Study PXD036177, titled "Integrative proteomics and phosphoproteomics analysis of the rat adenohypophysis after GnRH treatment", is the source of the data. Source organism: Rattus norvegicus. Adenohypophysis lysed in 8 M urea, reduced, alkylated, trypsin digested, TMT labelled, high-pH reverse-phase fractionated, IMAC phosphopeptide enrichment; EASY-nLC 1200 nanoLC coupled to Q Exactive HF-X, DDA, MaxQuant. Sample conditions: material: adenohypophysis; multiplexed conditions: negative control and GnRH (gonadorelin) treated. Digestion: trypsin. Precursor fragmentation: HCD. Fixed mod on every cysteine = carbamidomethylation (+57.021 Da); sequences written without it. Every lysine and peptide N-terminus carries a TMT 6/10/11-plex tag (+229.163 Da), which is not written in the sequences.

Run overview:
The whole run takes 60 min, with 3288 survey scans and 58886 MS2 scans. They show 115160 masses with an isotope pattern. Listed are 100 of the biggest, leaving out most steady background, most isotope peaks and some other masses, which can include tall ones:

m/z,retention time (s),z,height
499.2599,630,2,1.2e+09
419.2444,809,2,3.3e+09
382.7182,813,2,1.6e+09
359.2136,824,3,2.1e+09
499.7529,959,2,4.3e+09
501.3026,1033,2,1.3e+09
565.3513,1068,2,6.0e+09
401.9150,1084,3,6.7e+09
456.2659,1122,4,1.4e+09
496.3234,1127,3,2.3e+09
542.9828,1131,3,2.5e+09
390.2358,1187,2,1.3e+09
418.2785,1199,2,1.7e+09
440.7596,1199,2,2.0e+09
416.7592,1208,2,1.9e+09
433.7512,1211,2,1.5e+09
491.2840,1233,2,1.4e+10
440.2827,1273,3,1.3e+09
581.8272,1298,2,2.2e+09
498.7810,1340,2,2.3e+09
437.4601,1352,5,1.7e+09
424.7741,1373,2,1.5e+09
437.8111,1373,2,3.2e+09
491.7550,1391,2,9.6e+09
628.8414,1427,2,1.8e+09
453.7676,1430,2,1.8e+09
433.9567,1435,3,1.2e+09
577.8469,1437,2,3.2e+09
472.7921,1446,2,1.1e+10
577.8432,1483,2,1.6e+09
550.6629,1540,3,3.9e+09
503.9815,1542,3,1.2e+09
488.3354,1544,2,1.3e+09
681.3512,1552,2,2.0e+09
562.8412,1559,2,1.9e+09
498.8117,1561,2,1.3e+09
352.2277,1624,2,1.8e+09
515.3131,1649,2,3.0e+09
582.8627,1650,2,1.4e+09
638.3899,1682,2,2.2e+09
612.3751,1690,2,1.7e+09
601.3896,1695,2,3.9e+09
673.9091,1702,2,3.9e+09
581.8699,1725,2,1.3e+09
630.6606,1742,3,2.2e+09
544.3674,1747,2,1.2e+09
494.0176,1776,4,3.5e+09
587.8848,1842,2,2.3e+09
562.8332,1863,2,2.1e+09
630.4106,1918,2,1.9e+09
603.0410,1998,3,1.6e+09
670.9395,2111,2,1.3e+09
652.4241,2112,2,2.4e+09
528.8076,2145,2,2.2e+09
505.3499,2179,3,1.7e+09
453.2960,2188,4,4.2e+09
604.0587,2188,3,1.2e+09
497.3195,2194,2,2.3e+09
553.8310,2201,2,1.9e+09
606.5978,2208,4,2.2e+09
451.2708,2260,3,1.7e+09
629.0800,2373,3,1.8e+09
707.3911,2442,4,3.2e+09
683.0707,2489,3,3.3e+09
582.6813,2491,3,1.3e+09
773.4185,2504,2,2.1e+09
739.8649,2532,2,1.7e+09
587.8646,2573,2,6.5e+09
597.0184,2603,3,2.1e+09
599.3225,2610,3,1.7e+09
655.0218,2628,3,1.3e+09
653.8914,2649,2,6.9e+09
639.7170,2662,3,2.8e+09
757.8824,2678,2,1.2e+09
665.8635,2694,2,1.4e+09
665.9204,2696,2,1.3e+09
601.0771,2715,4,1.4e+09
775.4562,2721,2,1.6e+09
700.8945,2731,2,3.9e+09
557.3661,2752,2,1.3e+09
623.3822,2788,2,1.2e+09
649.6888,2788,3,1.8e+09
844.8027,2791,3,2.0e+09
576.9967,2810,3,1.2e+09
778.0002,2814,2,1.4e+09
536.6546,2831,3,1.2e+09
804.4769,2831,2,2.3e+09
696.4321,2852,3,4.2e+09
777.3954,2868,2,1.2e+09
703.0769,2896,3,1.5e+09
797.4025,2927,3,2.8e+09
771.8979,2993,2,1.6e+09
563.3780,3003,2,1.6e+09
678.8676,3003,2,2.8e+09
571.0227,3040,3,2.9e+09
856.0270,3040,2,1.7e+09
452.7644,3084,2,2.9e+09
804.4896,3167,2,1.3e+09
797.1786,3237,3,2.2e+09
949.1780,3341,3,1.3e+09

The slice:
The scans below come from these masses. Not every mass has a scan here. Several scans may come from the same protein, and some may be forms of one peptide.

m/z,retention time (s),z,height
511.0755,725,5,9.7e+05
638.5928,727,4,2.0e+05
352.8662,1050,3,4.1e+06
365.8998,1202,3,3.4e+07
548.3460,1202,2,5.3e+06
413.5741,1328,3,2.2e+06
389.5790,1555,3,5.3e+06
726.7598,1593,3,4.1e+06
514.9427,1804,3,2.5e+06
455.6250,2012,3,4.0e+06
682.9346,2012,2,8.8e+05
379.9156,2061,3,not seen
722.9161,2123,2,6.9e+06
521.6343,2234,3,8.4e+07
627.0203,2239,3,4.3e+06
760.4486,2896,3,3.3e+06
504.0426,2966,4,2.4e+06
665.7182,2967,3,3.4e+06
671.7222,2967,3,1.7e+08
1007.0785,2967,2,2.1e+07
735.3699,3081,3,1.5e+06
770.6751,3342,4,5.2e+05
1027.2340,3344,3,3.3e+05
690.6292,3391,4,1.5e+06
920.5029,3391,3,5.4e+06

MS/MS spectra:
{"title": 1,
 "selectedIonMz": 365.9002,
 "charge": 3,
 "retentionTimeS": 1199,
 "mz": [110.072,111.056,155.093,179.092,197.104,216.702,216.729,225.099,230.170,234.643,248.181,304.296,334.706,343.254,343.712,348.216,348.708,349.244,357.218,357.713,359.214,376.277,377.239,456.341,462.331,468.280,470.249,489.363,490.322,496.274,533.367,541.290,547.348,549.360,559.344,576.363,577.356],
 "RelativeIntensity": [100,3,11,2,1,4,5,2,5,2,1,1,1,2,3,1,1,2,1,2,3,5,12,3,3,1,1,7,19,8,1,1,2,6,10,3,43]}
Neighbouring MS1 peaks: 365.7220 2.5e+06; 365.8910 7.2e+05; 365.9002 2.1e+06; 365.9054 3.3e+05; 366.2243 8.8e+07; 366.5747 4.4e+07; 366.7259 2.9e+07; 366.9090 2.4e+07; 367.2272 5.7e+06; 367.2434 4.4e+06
Possible identities:
1. LLVASHAR [95%]
From: E3 ubiquitin-protein ligase UBR4 (Ubr4, Q2TL32)
Ion assignments: y4 470.249 | y5 541.290 | b1 343.254 | b2 456.341 | immonium H 110.072 | cleaved tag 230.170

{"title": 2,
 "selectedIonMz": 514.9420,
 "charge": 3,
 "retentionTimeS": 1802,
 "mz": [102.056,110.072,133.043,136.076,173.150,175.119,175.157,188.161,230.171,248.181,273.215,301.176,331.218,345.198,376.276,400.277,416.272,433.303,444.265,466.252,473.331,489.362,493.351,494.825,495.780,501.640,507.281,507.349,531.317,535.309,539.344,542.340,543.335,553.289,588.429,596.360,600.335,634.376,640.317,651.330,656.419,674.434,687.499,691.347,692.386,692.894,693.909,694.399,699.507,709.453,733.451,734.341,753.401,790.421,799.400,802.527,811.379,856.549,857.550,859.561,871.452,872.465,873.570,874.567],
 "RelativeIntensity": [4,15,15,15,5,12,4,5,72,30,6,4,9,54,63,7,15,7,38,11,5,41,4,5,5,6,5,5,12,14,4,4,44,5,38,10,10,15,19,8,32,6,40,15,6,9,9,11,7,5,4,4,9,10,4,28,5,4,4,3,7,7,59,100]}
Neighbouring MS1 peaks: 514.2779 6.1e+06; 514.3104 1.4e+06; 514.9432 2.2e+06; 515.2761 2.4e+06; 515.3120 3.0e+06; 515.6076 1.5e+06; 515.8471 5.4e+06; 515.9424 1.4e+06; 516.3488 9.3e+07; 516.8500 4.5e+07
Possible identities:
1. VAMCVLSSPHGR [90%]
From: E3 ubiquitin-protein ligase UBR4 (Ubr4, Q2TL32)
Ion assignments: y1 175.119 | y4 466.252 | y5 553.289 | y6 640.317 | y7 753.401 | b2 400.277 | b3 531.317 | b4 691.347 | b5 790.421 | immonium H 110.072 | immonium C(cam) 133.043 | cleaved tag 230.171

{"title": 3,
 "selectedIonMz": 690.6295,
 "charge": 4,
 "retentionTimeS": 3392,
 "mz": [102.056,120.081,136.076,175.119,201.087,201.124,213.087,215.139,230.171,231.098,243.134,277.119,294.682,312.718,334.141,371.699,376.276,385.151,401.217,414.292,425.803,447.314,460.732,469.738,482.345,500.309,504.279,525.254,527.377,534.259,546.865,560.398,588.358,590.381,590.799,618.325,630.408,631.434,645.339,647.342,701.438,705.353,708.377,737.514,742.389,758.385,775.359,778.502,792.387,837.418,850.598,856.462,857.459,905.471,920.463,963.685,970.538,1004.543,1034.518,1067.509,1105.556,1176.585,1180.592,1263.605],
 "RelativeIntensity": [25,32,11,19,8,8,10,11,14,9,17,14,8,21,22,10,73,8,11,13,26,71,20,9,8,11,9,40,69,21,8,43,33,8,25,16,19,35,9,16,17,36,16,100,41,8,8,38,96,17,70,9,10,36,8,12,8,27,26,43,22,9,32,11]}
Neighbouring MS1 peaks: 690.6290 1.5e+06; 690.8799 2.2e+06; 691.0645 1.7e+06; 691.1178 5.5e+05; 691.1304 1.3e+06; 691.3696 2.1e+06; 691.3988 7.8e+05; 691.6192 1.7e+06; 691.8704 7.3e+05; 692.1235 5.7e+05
Possible identities:
1. ALLPLLLESSTESAAEISSNSLER [99%]
From: E3 ubiquitin-protein ligase UBR4 (Ubr4, Q2TL32)
Ion assignments: y1 175.119 | y4 504.279 | y5 618.325 | y6 705.353 | y7 792.387 | y8 905.471 | y9 1034.518 | y10 1105.556 | y11 1176.585 | b2 414.292 | b3 527.377 | b5 737.514 | b6 850.598 | b7 963.685 | y7-NH3 775.359 | immonium E 102.056 | cleaved tag 230.171

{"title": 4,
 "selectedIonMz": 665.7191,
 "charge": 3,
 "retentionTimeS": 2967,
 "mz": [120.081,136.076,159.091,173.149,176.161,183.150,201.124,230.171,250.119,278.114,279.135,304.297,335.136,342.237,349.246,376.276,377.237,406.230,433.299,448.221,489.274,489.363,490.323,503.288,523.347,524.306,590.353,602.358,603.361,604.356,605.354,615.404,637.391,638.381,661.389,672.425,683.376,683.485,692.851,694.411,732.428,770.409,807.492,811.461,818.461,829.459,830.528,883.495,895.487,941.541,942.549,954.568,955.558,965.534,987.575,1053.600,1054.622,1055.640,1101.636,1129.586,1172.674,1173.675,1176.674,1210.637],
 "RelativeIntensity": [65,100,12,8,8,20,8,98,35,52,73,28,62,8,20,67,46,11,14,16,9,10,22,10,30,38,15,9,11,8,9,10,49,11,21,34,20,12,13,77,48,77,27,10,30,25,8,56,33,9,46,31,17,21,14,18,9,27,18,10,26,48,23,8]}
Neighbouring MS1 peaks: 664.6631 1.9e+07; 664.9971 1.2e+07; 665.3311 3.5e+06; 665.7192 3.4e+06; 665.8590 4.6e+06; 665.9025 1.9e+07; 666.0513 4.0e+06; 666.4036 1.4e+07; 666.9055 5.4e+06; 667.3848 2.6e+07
Possible identities:
1. VFANAYLSDLGGS[-18.0106]IK [85%]
2. something else [15%]
From: Aldehyde dehydrogenase 1A1 (Aldh1a1, P51647)
Ion assignments: y1 376.276 | y2 489.363 | y4 615.404 | y5 672.425 | y8 987.575 | b4 661.389 | b5 732.428 | b6 895.487 | b9 1210.637 | y7-NH3 883.495 | immonium F 120.081 | immonium Y 136.076 | cleaved tag 230.171

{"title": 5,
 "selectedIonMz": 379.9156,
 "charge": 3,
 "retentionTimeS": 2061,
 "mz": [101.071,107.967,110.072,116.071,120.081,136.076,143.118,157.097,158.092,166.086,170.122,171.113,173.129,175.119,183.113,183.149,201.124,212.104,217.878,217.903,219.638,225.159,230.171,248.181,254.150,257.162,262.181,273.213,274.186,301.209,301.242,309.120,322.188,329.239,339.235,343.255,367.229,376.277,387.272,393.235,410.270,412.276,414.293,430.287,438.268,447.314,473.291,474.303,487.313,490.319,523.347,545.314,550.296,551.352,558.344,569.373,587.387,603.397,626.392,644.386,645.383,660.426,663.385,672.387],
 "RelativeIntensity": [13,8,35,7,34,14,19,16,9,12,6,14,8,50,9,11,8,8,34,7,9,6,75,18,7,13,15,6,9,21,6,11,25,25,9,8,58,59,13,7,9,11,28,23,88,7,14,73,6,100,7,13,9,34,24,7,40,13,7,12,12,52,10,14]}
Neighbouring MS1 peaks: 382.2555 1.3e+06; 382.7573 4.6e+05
Possible identities:
1. HALLSLVR [99%]
From: E3 ubiquitin-protein ligase UBR4 (Ubr4, Q2TL32)
Ion assignments: y1 175.119 | y2 274.186 | y3 387.272 | y4 474.303 | y5 587.387 | b1 367.229 | b2 438.268 | b2(2+) 219.638 | b3 551.352 | y1-NH3 158.092 | y2-NH3 257.162 | y5-H2O 569.373 | a1 339.235 | a2 410.270 | immonium H 110.072 | cleaved tag 230.171

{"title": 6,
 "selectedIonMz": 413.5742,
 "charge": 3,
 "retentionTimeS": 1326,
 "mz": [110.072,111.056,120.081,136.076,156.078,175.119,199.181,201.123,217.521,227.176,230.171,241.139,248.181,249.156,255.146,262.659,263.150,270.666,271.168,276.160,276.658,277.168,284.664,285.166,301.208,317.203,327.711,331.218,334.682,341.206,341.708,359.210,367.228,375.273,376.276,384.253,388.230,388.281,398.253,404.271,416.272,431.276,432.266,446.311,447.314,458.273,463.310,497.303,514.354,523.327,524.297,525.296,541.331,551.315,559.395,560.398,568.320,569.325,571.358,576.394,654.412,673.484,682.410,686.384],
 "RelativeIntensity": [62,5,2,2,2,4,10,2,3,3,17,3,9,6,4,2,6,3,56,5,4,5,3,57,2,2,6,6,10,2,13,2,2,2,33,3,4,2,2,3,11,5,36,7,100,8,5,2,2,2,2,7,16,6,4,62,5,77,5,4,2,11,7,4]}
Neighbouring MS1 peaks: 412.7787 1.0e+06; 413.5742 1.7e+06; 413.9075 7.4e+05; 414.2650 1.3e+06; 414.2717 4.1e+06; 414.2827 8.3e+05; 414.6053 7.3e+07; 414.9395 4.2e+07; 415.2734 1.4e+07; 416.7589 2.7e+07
Possible identities:
1. SVHDLSVPR [99%]
From: Mitochondrial carnitine/acylcarnitine carrier protein (Slc25a20, P97521)
Ion assignments: y1 175.119 | y4 458.273 | y5 571.358 | y6 686.384 | b1 317.203 | b2 416.272 | b3(2+) 277.168 | b4(2+) 334.682 | y2-NH3 255.146 | a2 388.281 | immonium H 110.072 | cleaved tag 230.171

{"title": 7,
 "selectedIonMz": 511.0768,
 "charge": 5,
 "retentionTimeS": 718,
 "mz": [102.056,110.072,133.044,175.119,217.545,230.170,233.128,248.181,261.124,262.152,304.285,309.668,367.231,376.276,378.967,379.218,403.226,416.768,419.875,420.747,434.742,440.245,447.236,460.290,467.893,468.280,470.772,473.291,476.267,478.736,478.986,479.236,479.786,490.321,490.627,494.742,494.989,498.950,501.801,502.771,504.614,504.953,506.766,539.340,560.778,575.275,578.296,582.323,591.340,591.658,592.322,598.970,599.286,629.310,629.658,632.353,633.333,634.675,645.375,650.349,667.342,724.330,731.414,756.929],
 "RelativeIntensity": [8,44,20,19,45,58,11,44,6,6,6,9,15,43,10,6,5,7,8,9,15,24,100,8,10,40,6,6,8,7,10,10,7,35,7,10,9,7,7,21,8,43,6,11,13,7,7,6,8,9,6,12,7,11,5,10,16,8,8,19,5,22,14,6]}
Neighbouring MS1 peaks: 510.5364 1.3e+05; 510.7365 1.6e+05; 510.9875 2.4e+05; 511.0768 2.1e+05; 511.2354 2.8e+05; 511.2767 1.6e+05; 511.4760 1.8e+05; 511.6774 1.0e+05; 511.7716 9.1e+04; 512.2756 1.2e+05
Possible identities:
1. HHNIHTGEKPYECNK [99%]
From: Zinc finger protein 260 (Znf260, Q62981)
Ion assignments: y1 376.276 | y2 490.321 | y3 650.349 | b1 367.231 | b3(2+) 309.668 | b4 731.414 | b5(2+) 434.742 | b8(2+) 578.296 | b9(2+) 756.929 | b9(3+) 504.953 | b11(3+) 591.658 | b12(3+) 634.675 | y2-NH3 473.291 | internal TGEK 645.375 | immonium E 102.056 | immonium H 110.072 | immonium C(cam) 133.044 | cleaved tag 230.170

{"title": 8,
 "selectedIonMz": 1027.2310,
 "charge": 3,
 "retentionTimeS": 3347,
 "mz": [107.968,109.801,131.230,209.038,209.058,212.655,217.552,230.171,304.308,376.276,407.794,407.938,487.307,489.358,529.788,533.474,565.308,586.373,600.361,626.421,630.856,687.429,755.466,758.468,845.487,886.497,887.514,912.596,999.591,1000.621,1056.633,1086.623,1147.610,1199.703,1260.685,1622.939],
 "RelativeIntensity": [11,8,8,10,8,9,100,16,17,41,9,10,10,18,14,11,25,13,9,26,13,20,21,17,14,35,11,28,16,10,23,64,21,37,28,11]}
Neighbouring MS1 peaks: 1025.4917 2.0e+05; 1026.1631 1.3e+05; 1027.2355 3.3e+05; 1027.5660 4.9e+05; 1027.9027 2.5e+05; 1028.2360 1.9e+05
Possible identities:
1. ASVVTASSGSALQYDTLISLMEHLK [99%]
From: E3 ubiquitin-protein ligase UBR4 (Ubr4, Q2TL32)
Ion assignments: y1 376.276 | y2 489.358 | y3 626.421 | y4 755.466 | y5 886.497 | y6 999.591 | y7 1086.623 | y8 1199.703 | y8(2+) 600.361 | b3 487.307 | b4 586.373 | b5 687.429 | b6 758.468 | b7 845.487 | b11 1147.610 | b12 1260.685 | cleaved tag 230.171

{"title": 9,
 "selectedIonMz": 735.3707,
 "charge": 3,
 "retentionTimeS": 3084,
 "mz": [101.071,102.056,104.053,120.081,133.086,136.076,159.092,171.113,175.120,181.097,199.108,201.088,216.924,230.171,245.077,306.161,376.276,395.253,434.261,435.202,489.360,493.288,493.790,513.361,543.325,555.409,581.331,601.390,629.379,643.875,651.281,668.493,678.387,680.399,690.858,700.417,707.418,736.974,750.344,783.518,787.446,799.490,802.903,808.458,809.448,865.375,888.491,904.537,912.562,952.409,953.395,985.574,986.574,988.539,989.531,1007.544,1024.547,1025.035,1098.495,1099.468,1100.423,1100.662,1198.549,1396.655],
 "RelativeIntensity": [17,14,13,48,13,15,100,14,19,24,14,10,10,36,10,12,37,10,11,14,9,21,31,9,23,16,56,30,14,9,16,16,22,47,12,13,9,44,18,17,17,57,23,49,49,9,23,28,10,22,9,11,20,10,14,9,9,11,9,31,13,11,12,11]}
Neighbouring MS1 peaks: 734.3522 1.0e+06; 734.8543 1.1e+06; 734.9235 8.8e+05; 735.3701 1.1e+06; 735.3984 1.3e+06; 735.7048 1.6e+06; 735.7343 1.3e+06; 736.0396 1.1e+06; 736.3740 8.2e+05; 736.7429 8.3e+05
Possible identities:
1. GFFVQPTVFSN[+0.9840]VTDEMR [99%]
From: Aldehyde dehydrogenase 1A1 (Aldh1a1, P51647) (or a close relative)
Ion assignments: y1 175.120 | y2 306.161 | y3 435.202 | y5 651.281 | y6 750.344 | y7 865.375 | y8 952.409 | y9 1099.468 | y10 1198.549 | y12 1396.655 | b2 434.261 | b3 581.331 | b4 680.399 | b5 808.458 | b6-NH3 888.491 | b7-NH3 989.531 | immonium Q 101.071 | immonium E 102.056 | immonium M 104.053 | immonium F 120.081 | cleaved tag 230.171

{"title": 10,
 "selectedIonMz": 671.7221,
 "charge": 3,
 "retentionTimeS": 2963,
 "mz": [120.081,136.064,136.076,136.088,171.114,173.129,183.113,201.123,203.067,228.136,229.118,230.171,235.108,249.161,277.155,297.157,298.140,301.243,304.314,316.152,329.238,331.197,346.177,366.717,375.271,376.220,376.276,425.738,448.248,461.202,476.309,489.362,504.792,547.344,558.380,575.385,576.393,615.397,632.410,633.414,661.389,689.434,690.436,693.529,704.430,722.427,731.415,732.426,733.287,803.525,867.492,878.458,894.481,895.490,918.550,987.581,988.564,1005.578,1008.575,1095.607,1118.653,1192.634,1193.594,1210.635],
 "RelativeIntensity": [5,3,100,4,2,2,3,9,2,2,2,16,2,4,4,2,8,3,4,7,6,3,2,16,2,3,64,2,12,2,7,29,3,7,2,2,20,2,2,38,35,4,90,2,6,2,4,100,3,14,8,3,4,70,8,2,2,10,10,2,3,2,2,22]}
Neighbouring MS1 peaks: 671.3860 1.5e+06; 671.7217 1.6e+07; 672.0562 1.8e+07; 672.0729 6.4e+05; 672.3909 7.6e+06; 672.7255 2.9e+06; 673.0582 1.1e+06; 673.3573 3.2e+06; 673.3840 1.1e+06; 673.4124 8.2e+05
Relative to scan 4, the neutral mass is about 18.01 Da heavier. Shared peaks include that scan's b4, b5, b6, b9, y1 and y2. Moved by the same mass: that scan's y4 to 633.414, y5 to 690.436, y8 to 1005.578.
Possible identities:
1. VFANAYLSDLGGSIK [99%]
From: Aldehyde dehydrogenase 1A1 (Aldh1a1, P51647)
Ion assignments: y1 376.276 | y2 489.362 | y3 576.393 | y4 633.414 | y5 690.436 | y6 803.525 | y7 918.550 | y8 1005.578 | b1 329.238 | b2 476.309 | b3 547.344 | b4 661.389 | b5 732.426 | b6 895.490 | b7 1008.575 | b8 1095.607 | b9 1210.635 | y3-H2O 558.380 | b6-NH3 878.458 | b9-H2O 1192.634 | a1 301.243 | a5 704.430 | a6 867.492 | internal LG 171.114 | internal LS-CO 173.129 | internal LS-H2O 183.113 | internal LS 201.123 | internal SD 203.067 | internal LGG 228.136 | internal DL 229.118 | internal AY 235.108 | internal YL-CO 249.161 | internal YL 277.155 | internal LSD-H2O 298.140 | internal LSD 316.152 | immonium F 120.081 | immonium Y 136.076 | cleaved tag 230.171

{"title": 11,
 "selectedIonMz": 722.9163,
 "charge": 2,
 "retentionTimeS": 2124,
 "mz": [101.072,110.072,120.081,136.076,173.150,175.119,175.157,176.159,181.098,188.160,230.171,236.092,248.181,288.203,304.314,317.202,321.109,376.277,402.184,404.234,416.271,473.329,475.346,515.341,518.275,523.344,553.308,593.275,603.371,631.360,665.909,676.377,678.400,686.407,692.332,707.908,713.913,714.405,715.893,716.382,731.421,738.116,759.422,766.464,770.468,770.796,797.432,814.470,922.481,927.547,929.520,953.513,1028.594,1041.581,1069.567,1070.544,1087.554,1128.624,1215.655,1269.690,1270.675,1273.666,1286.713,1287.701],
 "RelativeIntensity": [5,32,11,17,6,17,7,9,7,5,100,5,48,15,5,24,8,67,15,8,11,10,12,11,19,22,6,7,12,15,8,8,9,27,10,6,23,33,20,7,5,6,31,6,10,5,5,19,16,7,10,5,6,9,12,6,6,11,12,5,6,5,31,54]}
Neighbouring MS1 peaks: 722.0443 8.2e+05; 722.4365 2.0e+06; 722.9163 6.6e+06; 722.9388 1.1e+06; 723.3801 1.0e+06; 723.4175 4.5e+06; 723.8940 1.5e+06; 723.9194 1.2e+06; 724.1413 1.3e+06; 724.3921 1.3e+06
Possible identities:
1. SSNLQYFK [99%]
From: Huntingtin interacting protein 1 (Hip1, A0ABK0LGQ7)
Ion assignments: y1 376.277 | y2 523.344 | y3 686.407 | y4 814.470 | y5 927.547 | y6 1041.581 | y7 1128.624 | b1 317.202 | b2 404.234 | b3 518.275 | b4 631.360 | b5 759.422 | b6 922.481 | b7 1069.567 | y4-NH3 797.432 | a5 731.421 | precursor-H2O(2+) 713.913 | precursor-NH3(2+) 714.405 | immonium Q 101.072 | immonium F 120.081 | immonium Y 136.076 | cleaved tag 230.171

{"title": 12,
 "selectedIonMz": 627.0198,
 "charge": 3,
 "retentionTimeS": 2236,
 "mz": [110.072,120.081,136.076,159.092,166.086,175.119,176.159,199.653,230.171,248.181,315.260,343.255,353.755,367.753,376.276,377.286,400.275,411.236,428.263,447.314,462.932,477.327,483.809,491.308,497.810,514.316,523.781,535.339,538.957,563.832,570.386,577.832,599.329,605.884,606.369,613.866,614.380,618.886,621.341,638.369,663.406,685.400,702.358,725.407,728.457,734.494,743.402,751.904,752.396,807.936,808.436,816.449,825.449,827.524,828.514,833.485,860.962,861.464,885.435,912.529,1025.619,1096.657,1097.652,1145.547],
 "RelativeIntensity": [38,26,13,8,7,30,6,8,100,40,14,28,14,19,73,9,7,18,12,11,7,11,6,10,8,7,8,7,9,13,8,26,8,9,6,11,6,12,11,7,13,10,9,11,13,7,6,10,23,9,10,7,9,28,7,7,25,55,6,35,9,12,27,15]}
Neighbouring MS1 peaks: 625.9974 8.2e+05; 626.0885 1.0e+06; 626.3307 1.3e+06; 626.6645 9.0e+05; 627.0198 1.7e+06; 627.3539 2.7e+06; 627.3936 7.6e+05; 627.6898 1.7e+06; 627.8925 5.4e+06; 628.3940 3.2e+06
Possible identities:
1. FKPYCSFDK [99%]
From: E3 ubiquitin-protein ligase UBR4 (Ubr4, Q2TL32)
Ion assignments: y1 376.276 | y2 491.308 | y3 638.369 | y4 725.407 | y5 885.435 | y7 1145.547 | y8(2+) 751.904 | b2 734.494 | b2(2+) 367.753 | b4(2+) 497.810 | b5(2+) 577.832 | b6(2+) 621.341 | b8(2+) 752.396 | y8-NH3(2+) 743.402 | immonium F 120.081 | immonium Y 136.076 | cleaved tag 230.171

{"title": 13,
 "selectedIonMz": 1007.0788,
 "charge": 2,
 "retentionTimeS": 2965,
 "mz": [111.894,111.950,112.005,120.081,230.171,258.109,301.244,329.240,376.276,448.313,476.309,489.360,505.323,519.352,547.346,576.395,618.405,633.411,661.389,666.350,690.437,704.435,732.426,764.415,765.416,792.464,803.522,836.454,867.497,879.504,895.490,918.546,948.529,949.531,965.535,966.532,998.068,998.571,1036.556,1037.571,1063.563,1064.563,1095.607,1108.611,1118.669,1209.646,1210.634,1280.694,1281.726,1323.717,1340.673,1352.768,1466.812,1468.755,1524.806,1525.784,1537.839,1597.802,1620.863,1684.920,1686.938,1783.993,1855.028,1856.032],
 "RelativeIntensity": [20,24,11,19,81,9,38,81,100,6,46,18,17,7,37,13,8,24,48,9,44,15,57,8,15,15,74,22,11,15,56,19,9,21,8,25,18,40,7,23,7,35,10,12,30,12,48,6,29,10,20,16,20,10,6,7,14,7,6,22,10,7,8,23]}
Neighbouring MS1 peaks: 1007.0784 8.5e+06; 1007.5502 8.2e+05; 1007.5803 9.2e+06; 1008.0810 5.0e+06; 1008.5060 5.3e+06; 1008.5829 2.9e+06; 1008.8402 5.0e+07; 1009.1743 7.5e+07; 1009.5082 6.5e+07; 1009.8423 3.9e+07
Same neutral mass as scan 10, in a different charge state and at about the same time. The peaks in common include that scan's b9, y1, y2, y3, y4, y5, y6 and y7.
Possible identities:
1. VFANAYLSDLGGSIK [99%]
From: Aldehyde dehydrogenase 1A1 (Aldh1a1, P51647)
Ion assignments: y1 376.276 | y2 489.360 | y3 576.395 | y4 633.411 | y5 690.437 | y6 803.522 | y7 918.546 | y9 1118.669 | y10 1281.726 | y11 1352.768 | y12 1466.812 | y13 1537.839 | y14 1684.920 | b1 329.240 | b2 476.309 | b3 547.346 | b4 661.389 | b5 732.426 | b6 895.490 | b8 1095.607 | b9 1210.634 | b10 1323.717 | b13 1524.806 | b14-NH3 1620.863 | a1 301.244 | a2 448.313 | a3 519.352 | a5 704.435 | a6 867.497 | precursor-H2O(2+) 998.068 | precursor-NH3(2+) 998.571 | immonium F 120.081 | cleaved tag 230.171

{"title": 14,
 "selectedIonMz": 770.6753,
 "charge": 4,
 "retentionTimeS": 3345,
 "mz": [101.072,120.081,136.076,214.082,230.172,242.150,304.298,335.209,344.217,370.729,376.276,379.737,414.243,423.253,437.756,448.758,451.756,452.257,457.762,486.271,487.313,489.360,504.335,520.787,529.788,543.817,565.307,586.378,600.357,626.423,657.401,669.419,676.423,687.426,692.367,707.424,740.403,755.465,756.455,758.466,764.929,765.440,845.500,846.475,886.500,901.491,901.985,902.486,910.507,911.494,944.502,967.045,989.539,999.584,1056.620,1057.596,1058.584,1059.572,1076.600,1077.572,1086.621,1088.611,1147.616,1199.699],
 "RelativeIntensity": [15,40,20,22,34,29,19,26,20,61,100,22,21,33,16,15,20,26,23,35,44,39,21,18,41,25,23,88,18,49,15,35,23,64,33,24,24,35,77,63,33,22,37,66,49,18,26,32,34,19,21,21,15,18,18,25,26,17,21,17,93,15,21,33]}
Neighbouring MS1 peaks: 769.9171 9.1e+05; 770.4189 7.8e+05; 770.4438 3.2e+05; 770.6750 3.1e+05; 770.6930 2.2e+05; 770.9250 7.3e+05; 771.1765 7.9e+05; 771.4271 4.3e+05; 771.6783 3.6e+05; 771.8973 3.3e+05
The same neutral mass as scan 8, in a different charge state and at about the same time. The peaks in common include that scan's y2, y3, y4, y5, y6, y7, y8 and y8(2+).
Possible identities:
1. ASVVTASSGSALQYDTLISLMEHLK [99%]
From: E3 ubiquitin-protein ligase UBR4 (Ubr4, Q2TL32)
Ion assignments: y1 376.276 | y2 489.360 | y3 626.423 | y4 755.465 | y5 886.500 | y6 999.584 | y7 1086.621 | y7(2+) 543.817 | y8 1199.699 | y8(2+) 600.357 | y10(2+) 707.424 | y11(2+) 764.929 | y12(2+) 846.475 | y13(2+) 910.507 | y14(2+) 967.045 | b3 487.313 | b4 586.378 | b5 687.426 | b6 758.466 | b7 845.500 | b9 989.539 | b11 1147.616 | y13-H2O(2+) 901.491 | y13-NH3(2+) 901.985 | b5-H2O 669.419 | b10-H2O 1058.584 | internal LQ 242.150 | immonium Q 101.072 | immonium Y 136.076 | cleaved tag 230.172 | y13-NH3(2+) isotope 902.486

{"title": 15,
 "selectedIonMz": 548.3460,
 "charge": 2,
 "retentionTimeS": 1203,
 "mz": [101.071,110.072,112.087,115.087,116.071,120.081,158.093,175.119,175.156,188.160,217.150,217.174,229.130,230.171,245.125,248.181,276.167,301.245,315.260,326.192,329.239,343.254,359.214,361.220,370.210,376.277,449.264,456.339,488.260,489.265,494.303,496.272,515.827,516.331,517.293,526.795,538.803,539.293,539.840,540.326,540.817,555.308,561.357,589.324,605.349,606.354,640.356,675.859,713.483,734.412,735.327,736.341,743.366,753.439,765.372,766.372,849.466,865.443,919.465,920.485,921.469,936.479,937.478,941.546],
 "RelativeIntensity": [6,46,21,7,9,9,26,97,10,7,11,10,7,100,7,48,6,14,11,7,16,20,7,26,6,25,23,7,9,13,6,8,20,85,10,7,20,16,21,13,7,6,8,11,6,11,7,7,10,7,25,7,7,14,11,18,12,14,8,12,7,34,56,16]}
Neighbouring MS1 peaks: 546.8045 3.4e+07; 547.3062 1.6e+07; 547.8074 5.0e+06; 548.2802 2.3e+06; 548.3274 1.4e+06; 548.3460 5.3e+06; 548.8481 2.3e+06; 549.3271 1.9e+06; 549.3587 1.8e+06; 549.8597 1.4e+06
Possible identities:
1. LLVASHAR [98%]
From: E3 ubiquitin-protein ligase UBR4 (Ubr4, Q2TL32)
Ion assignments: y1 175.119 | y6 640.356 | y7 753.439 | b1 343.254 | b2 456.339 | b5 713.483 | y1-NH3 158.093 | y2-NH3 229.130 | a1 315.260 | precursor-NH3(2+) 539.840 | immonium H 110.072 | immonium R-NH3 112.087 | cleaved tag 230.171

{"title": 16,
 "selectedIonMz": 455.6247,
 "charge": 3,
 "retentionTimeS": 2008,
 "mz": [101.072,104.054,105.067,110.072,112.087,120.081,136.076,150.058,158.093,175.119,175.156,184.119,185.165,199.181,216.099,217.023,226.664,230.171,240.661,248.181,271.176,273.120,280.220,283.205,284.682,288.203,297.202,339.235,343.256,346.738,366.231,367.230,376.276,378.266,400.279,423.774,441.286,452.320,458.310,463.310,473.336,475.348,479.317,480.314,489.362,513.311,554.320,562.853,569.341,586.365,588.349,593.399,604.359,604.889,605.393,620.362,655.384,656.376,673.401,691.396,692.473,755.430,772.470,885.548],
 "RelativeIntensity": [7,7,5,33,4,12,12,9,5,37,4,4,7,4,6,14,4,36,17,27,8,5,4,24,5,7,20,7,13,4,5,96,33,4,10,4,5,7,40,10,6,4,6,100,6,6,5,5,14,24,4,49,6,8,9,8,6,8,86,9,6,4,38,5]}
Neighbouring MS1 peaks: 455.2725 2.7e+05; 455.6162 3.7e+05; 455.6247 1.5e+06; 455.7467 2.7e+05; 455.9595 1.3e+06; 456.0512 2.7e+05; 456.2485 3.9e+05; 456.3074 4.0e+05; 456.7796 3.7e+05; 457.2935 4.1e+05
Possible identities:
1. HILVSQGLIR [99%]
From: E3 ubiquitin-protein ligase UBR4 (Ubr4, Q2TL32)
Ion assignments: y1 175.119 | y2 288.203 | y4 458.310 | y5 586.365 | y6 673.401 | y7 772.470 | y8 885.548 | b1 367.230 | b1(2+) 184.119 | b2 480.314 | b2(2+) 240.661 | b3 593.399 | b3(2+) 297.202 | b4 692.473 | b4(2+) 346.738 | y1-NH3 158.093 | y2-NH3 271.176 | y4-NH3 441.286 | y5-NH3 569.341 | y6-H2O 655.384 | y6-NH3 656.376 | a1 339.235 | a2 452.320 | internal SQ 216.099 | internal SQG 273.120 | immonium Q 101.072 | immonium H 110.072 | immonium R-NH3 112.087 | cleaved tag 230.171

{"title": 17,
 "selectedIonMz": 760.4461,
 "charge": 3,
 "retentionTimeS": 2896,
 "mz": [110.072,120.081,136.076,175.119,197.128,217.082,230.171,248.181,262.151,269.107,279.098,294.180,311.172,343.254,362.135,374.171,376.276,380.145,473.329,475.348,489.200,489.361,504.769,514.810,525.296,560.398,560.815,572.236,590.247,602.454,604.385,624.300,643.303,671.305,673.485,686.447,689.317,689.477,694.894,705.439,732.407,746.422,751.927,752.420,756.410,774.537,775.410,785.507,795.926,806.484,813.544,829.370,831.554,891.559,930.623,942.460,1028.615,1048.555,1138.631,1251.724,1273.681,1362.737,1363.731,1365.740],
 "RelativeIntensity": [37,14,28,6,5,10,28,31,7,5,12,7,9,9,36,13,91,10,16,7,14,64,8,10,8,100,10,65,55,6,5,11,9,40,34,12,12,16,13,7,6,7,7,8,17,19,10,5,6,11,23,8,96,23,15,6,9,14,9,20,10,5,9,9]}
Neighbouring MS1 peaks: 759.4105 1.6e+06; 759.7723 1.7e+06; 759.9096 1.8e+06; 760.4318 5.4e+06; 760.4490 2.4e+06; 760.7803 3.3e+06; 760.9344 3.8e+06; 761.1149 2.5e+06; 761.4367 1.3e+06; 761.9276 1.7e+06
Possible identities:
1. PAEQTPLTALHMASLIK [99%]
From: Aldehyde dehydrogenase 1A1 (Aldh1a1, P51647)
Ion assignments: y1 376.276 | y2 489.361 | y4 689.477 | y6 891.559 | y7 1028.615 | y7(2+) 514.810 | b5 756.410 | b9 1138.631 | b10 1251.724 | b11(2+) 694.894 | b13(2+) 795.926 | immonium H 110.072 | cleaved tag 230.171

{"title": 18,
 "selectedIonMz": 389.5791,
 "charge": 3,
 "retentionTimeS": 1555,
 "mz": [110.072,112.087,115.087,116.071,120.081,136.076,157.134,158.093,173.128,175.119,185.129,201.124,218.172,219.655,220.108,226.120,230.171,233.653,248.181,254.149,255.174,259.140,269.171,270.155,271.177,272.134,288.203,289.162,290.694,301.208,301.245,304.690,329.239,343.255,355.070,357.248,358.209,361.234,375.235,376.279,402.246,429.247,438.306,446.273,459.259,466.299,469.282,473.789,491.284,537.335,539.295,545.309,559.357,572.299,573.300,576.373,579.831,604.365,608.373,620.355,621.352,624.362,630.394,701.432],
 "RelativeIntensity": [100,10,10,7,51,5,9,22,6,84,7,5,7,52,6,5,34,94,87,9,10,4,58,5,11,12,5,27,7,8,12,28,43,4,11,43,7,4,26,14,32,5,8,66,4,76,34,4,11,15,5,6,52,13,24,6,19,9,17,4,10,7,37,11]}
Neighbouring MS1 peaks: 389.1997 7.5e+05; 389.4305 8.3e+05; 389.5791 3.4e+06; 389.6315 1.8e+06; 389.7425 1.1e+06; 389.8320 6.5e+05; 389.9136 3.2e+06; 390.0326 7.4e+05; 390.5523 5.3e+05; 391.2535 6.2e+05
Possible identities:
1. VHAALASLR [99%]
From: Tetratricopeptide repeat protein 39C (Ttc39c, Q0VGK2)
Ion assignments: y1 175.119 | y2 288.203 | y3 375.235 | y4 446.273 | y5 559.357 | y6 630.394 | y7 701.432 | b1 329.239 | b2 466.299 | b2(2+) 233.653 | b3 537.335 | b3(2+) 269.171 | b4 608.373 | b4(2+) 304.690 | b5(2+) 361.234 | y1-NH3 158.093 | y2-NH3 271.177 | y3-NH3 358.209 | y4-NH3 429.247 | a1 301.245 | a2 438.306 | internal AL-CO 157.134 | internal SL-CO 173.128 | internal AL 185.129 | internal SL 201.124 | immonium H 110.072 | immonium R-NH3 112.087 | cleaved tag 230.171

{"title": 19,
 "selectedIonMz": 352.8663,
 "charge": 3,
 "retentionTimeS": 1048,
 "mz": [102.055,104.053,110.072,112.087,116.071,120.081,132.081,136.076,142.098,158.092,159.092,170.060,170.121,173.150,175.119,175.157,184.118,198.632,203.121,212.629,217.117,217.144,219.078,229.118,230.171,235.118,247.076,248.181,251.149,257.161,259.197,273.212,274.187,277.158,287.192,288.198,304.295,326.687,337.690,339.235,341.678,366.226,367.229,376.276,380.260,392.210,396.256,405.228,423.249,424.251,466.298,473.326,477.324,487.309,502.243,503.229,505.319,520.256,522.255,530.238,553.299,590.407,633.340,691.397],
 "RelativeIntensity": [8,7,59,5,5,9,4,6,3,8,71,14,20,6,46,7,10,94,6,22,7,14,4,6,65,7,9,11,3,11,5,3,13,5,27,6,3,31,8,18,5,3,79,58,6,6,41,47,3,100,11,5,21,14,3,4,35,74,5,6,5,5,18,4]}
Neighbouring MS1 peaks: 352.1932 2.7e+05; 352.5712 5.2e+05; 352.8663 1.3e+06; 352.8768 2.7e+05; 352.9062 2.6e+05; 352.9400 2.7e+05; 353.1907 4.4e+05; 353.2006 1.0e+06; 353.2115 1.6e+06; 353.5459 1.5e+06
Possible identities:
1. GHLDMVR [99%]
From: K Homology domain-containing protein (Ankhd1, A0ABK0LAD1)
Ion assignments: y1 175.119 | y2 274.187 | y3 405.228 | y3(2+) 203.121 | y4 520.256 | y5 633.340 | b1 287.192 | b2 424.251 | b2(2+) 212.629 | b4(2+) 326.687 | b5(2+) 392.210 | y1-NH3 158.092 | y2-NH3 257.161 | y4-H2O 502.243 | y4-NH3 503.229 | a1 259.197 | a2 396.256 | internal DM-CO 219.078 | internal LD 229.118 | internal DM 247.076 | internal HL 251.149 | immonium M 104.053 | immonium H 110.072 | immonium R-NH3 112.087 | cleaved tag 230.171

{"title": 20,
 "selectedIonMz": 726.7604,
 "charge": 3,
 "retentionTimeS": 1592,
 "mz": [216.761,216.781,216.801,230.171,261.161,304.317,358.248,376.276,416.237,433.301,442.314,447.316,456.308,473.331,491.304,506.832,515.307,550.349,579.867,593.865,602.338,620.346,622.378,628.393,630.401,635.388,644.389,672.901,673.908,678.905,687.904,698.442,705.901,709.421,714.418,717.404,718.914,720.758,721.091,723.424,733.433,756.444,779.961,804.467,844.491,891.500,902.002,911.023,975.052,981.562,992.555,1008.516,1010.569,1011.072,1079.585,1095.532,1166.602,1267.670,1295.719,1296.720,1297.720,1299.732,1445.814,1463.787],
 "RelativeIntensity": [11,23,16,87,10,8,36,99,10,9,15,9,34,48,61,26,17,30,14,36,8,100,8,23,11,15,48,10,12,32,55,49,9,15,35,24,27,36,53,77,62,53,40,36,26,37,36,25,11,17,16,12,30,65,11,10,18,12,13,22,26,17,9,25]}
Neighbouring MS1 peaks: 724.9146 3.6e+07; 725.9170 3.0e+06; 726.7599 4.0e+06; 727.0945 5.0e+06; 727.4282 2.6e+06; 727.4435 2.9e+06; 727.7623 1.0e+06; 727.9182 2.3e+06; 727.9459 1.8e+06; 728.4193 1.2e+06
Possible identities:
1. QKPVTSSTSALEDK [99%]
From: ZFP92 zinc finger protein (Zfp92, A0ABK0LCL6)
Ion assignments: y1 376.276 | y2 491.304 | y3 620.346 | y4 733.433 | y5 804.467 | y6 891.500 | y7 992.555 | y8 1079.585 | y10 1267.670 | y12 1463.787 | y13(2+) 911.023 | b2(2+) 358.248 | b4(2+) 456.308 | b5(2+) 506.832 | b6(2+) 550.349 | b7(2+) 593.865 | b8(2+) 644.389 | b9(2+) 687.904 | b10(2+) 723.424 | b11(2+) 779.961 | b12(2+) 844.491 | b13(2+) 902.002 | y3-H2O 602.338 | b8-H2O(2+) 635.388 | b9-H2O(2+) 678.905 | b10-H2O(2+) 714.418 | precursor-H2O(3+) 720.758 | precursor-NH3(3+) 721.091 | cleaved tag 230.171
Likely co-fragmented peptide: GEVLQPQPK, charge 2, m/z 727.44; its peaks: b2 416.237 | y2 473.331 | b3 515.307 | y4 698.442 | b5 756.444 | b7 981.562

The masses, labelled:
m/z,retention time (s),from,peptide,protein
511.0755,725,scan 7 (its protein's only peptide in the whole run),HHNIHTGEKPYECNK,Znf260 (rests on one peptide)
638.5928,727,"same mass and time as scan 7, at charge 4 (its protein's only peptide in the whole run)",HHNIHTGEKPYECNK,Znf260 (rests on one peptide)
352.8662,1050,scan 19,GHLDMVR,Ankhd1
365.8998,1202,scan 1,LLVASHAR,Ubr4
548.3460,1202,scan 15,LLVASHAR,Ubr4
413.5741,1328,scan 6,SVHDLSVPR,Slc25a20
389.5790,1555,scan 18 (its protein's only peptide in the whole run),VHAALASLR,Ttc39c (rests on one peptide)
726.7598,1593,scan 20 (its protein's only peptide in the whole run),QKPVTSSTSALEDK,Zfp92 (rests on one peptide)
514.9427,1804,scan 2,VAMCVLSSPHGR,Ubr4
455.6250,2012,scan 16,HILVSQGLIR,Ubr4
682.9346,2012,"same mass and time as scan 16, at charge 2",HILVSQGLIR,Ubr4
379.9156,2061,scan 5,HALLSLVR,Ubr4
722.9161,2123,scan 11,SSNLQYFK,Hip1
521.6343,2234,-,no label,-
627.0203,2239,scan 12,FKPYCSFDK,Ubr4
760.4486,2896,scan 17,PAEQTPLTALHMASLIK,Aldh1a1
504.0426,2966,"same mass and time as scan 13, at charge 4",VFANAYLSDLGGSIK,Aldh1a1
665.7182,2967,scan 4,VFANAYLSDLGGS[-18.0106]IK,Aldh1a1
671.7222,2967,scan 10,VFANAYLSDLGGSIK,Aldh1a1
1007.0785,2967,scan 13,VFANAYLSDLGGSIK,Aldh1a1
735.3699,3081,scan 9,GFFVQPTVFSN[+0.9840]VTDEMR,Aldh1a1 (or a close relative)
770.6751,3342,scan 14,ASVVTASSGSALQYDTLISLMEHLK,Ubr4
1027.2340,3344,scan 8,ASVVTASSGSALQYDTLISLMEHLK,Ubr4
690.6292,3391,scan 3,ALLPLLLESSTESAAEISSNSLER,Ubr4
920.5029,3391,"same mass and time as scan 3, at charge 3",ALLPLLLESSTESAAEISSNSLER,Ubr4

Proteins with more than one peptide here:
- Scans 1, 2, 3, 5, 8, 12, 14, 15 and 16: 7 peptides of E3 ubiquitin-protein ligase UBR4 (Ubr4, Q2TL32). These scans cover residues 1287-1294, 1314-1337, 1897-1908, 3265-3289, 3909-3918, 4649-4657 and 5073-5080 of its 5194 residues.
- Scans 4, 9, 10, 13 and 17: 3 peptides of Aldehyde dehydrogenase 1A1 (Aldh1a1, P51647). These scans cover residues 114-128, 194-210 and 379-395 of its 501 residues. 1 of the peptides could also come from a close relative.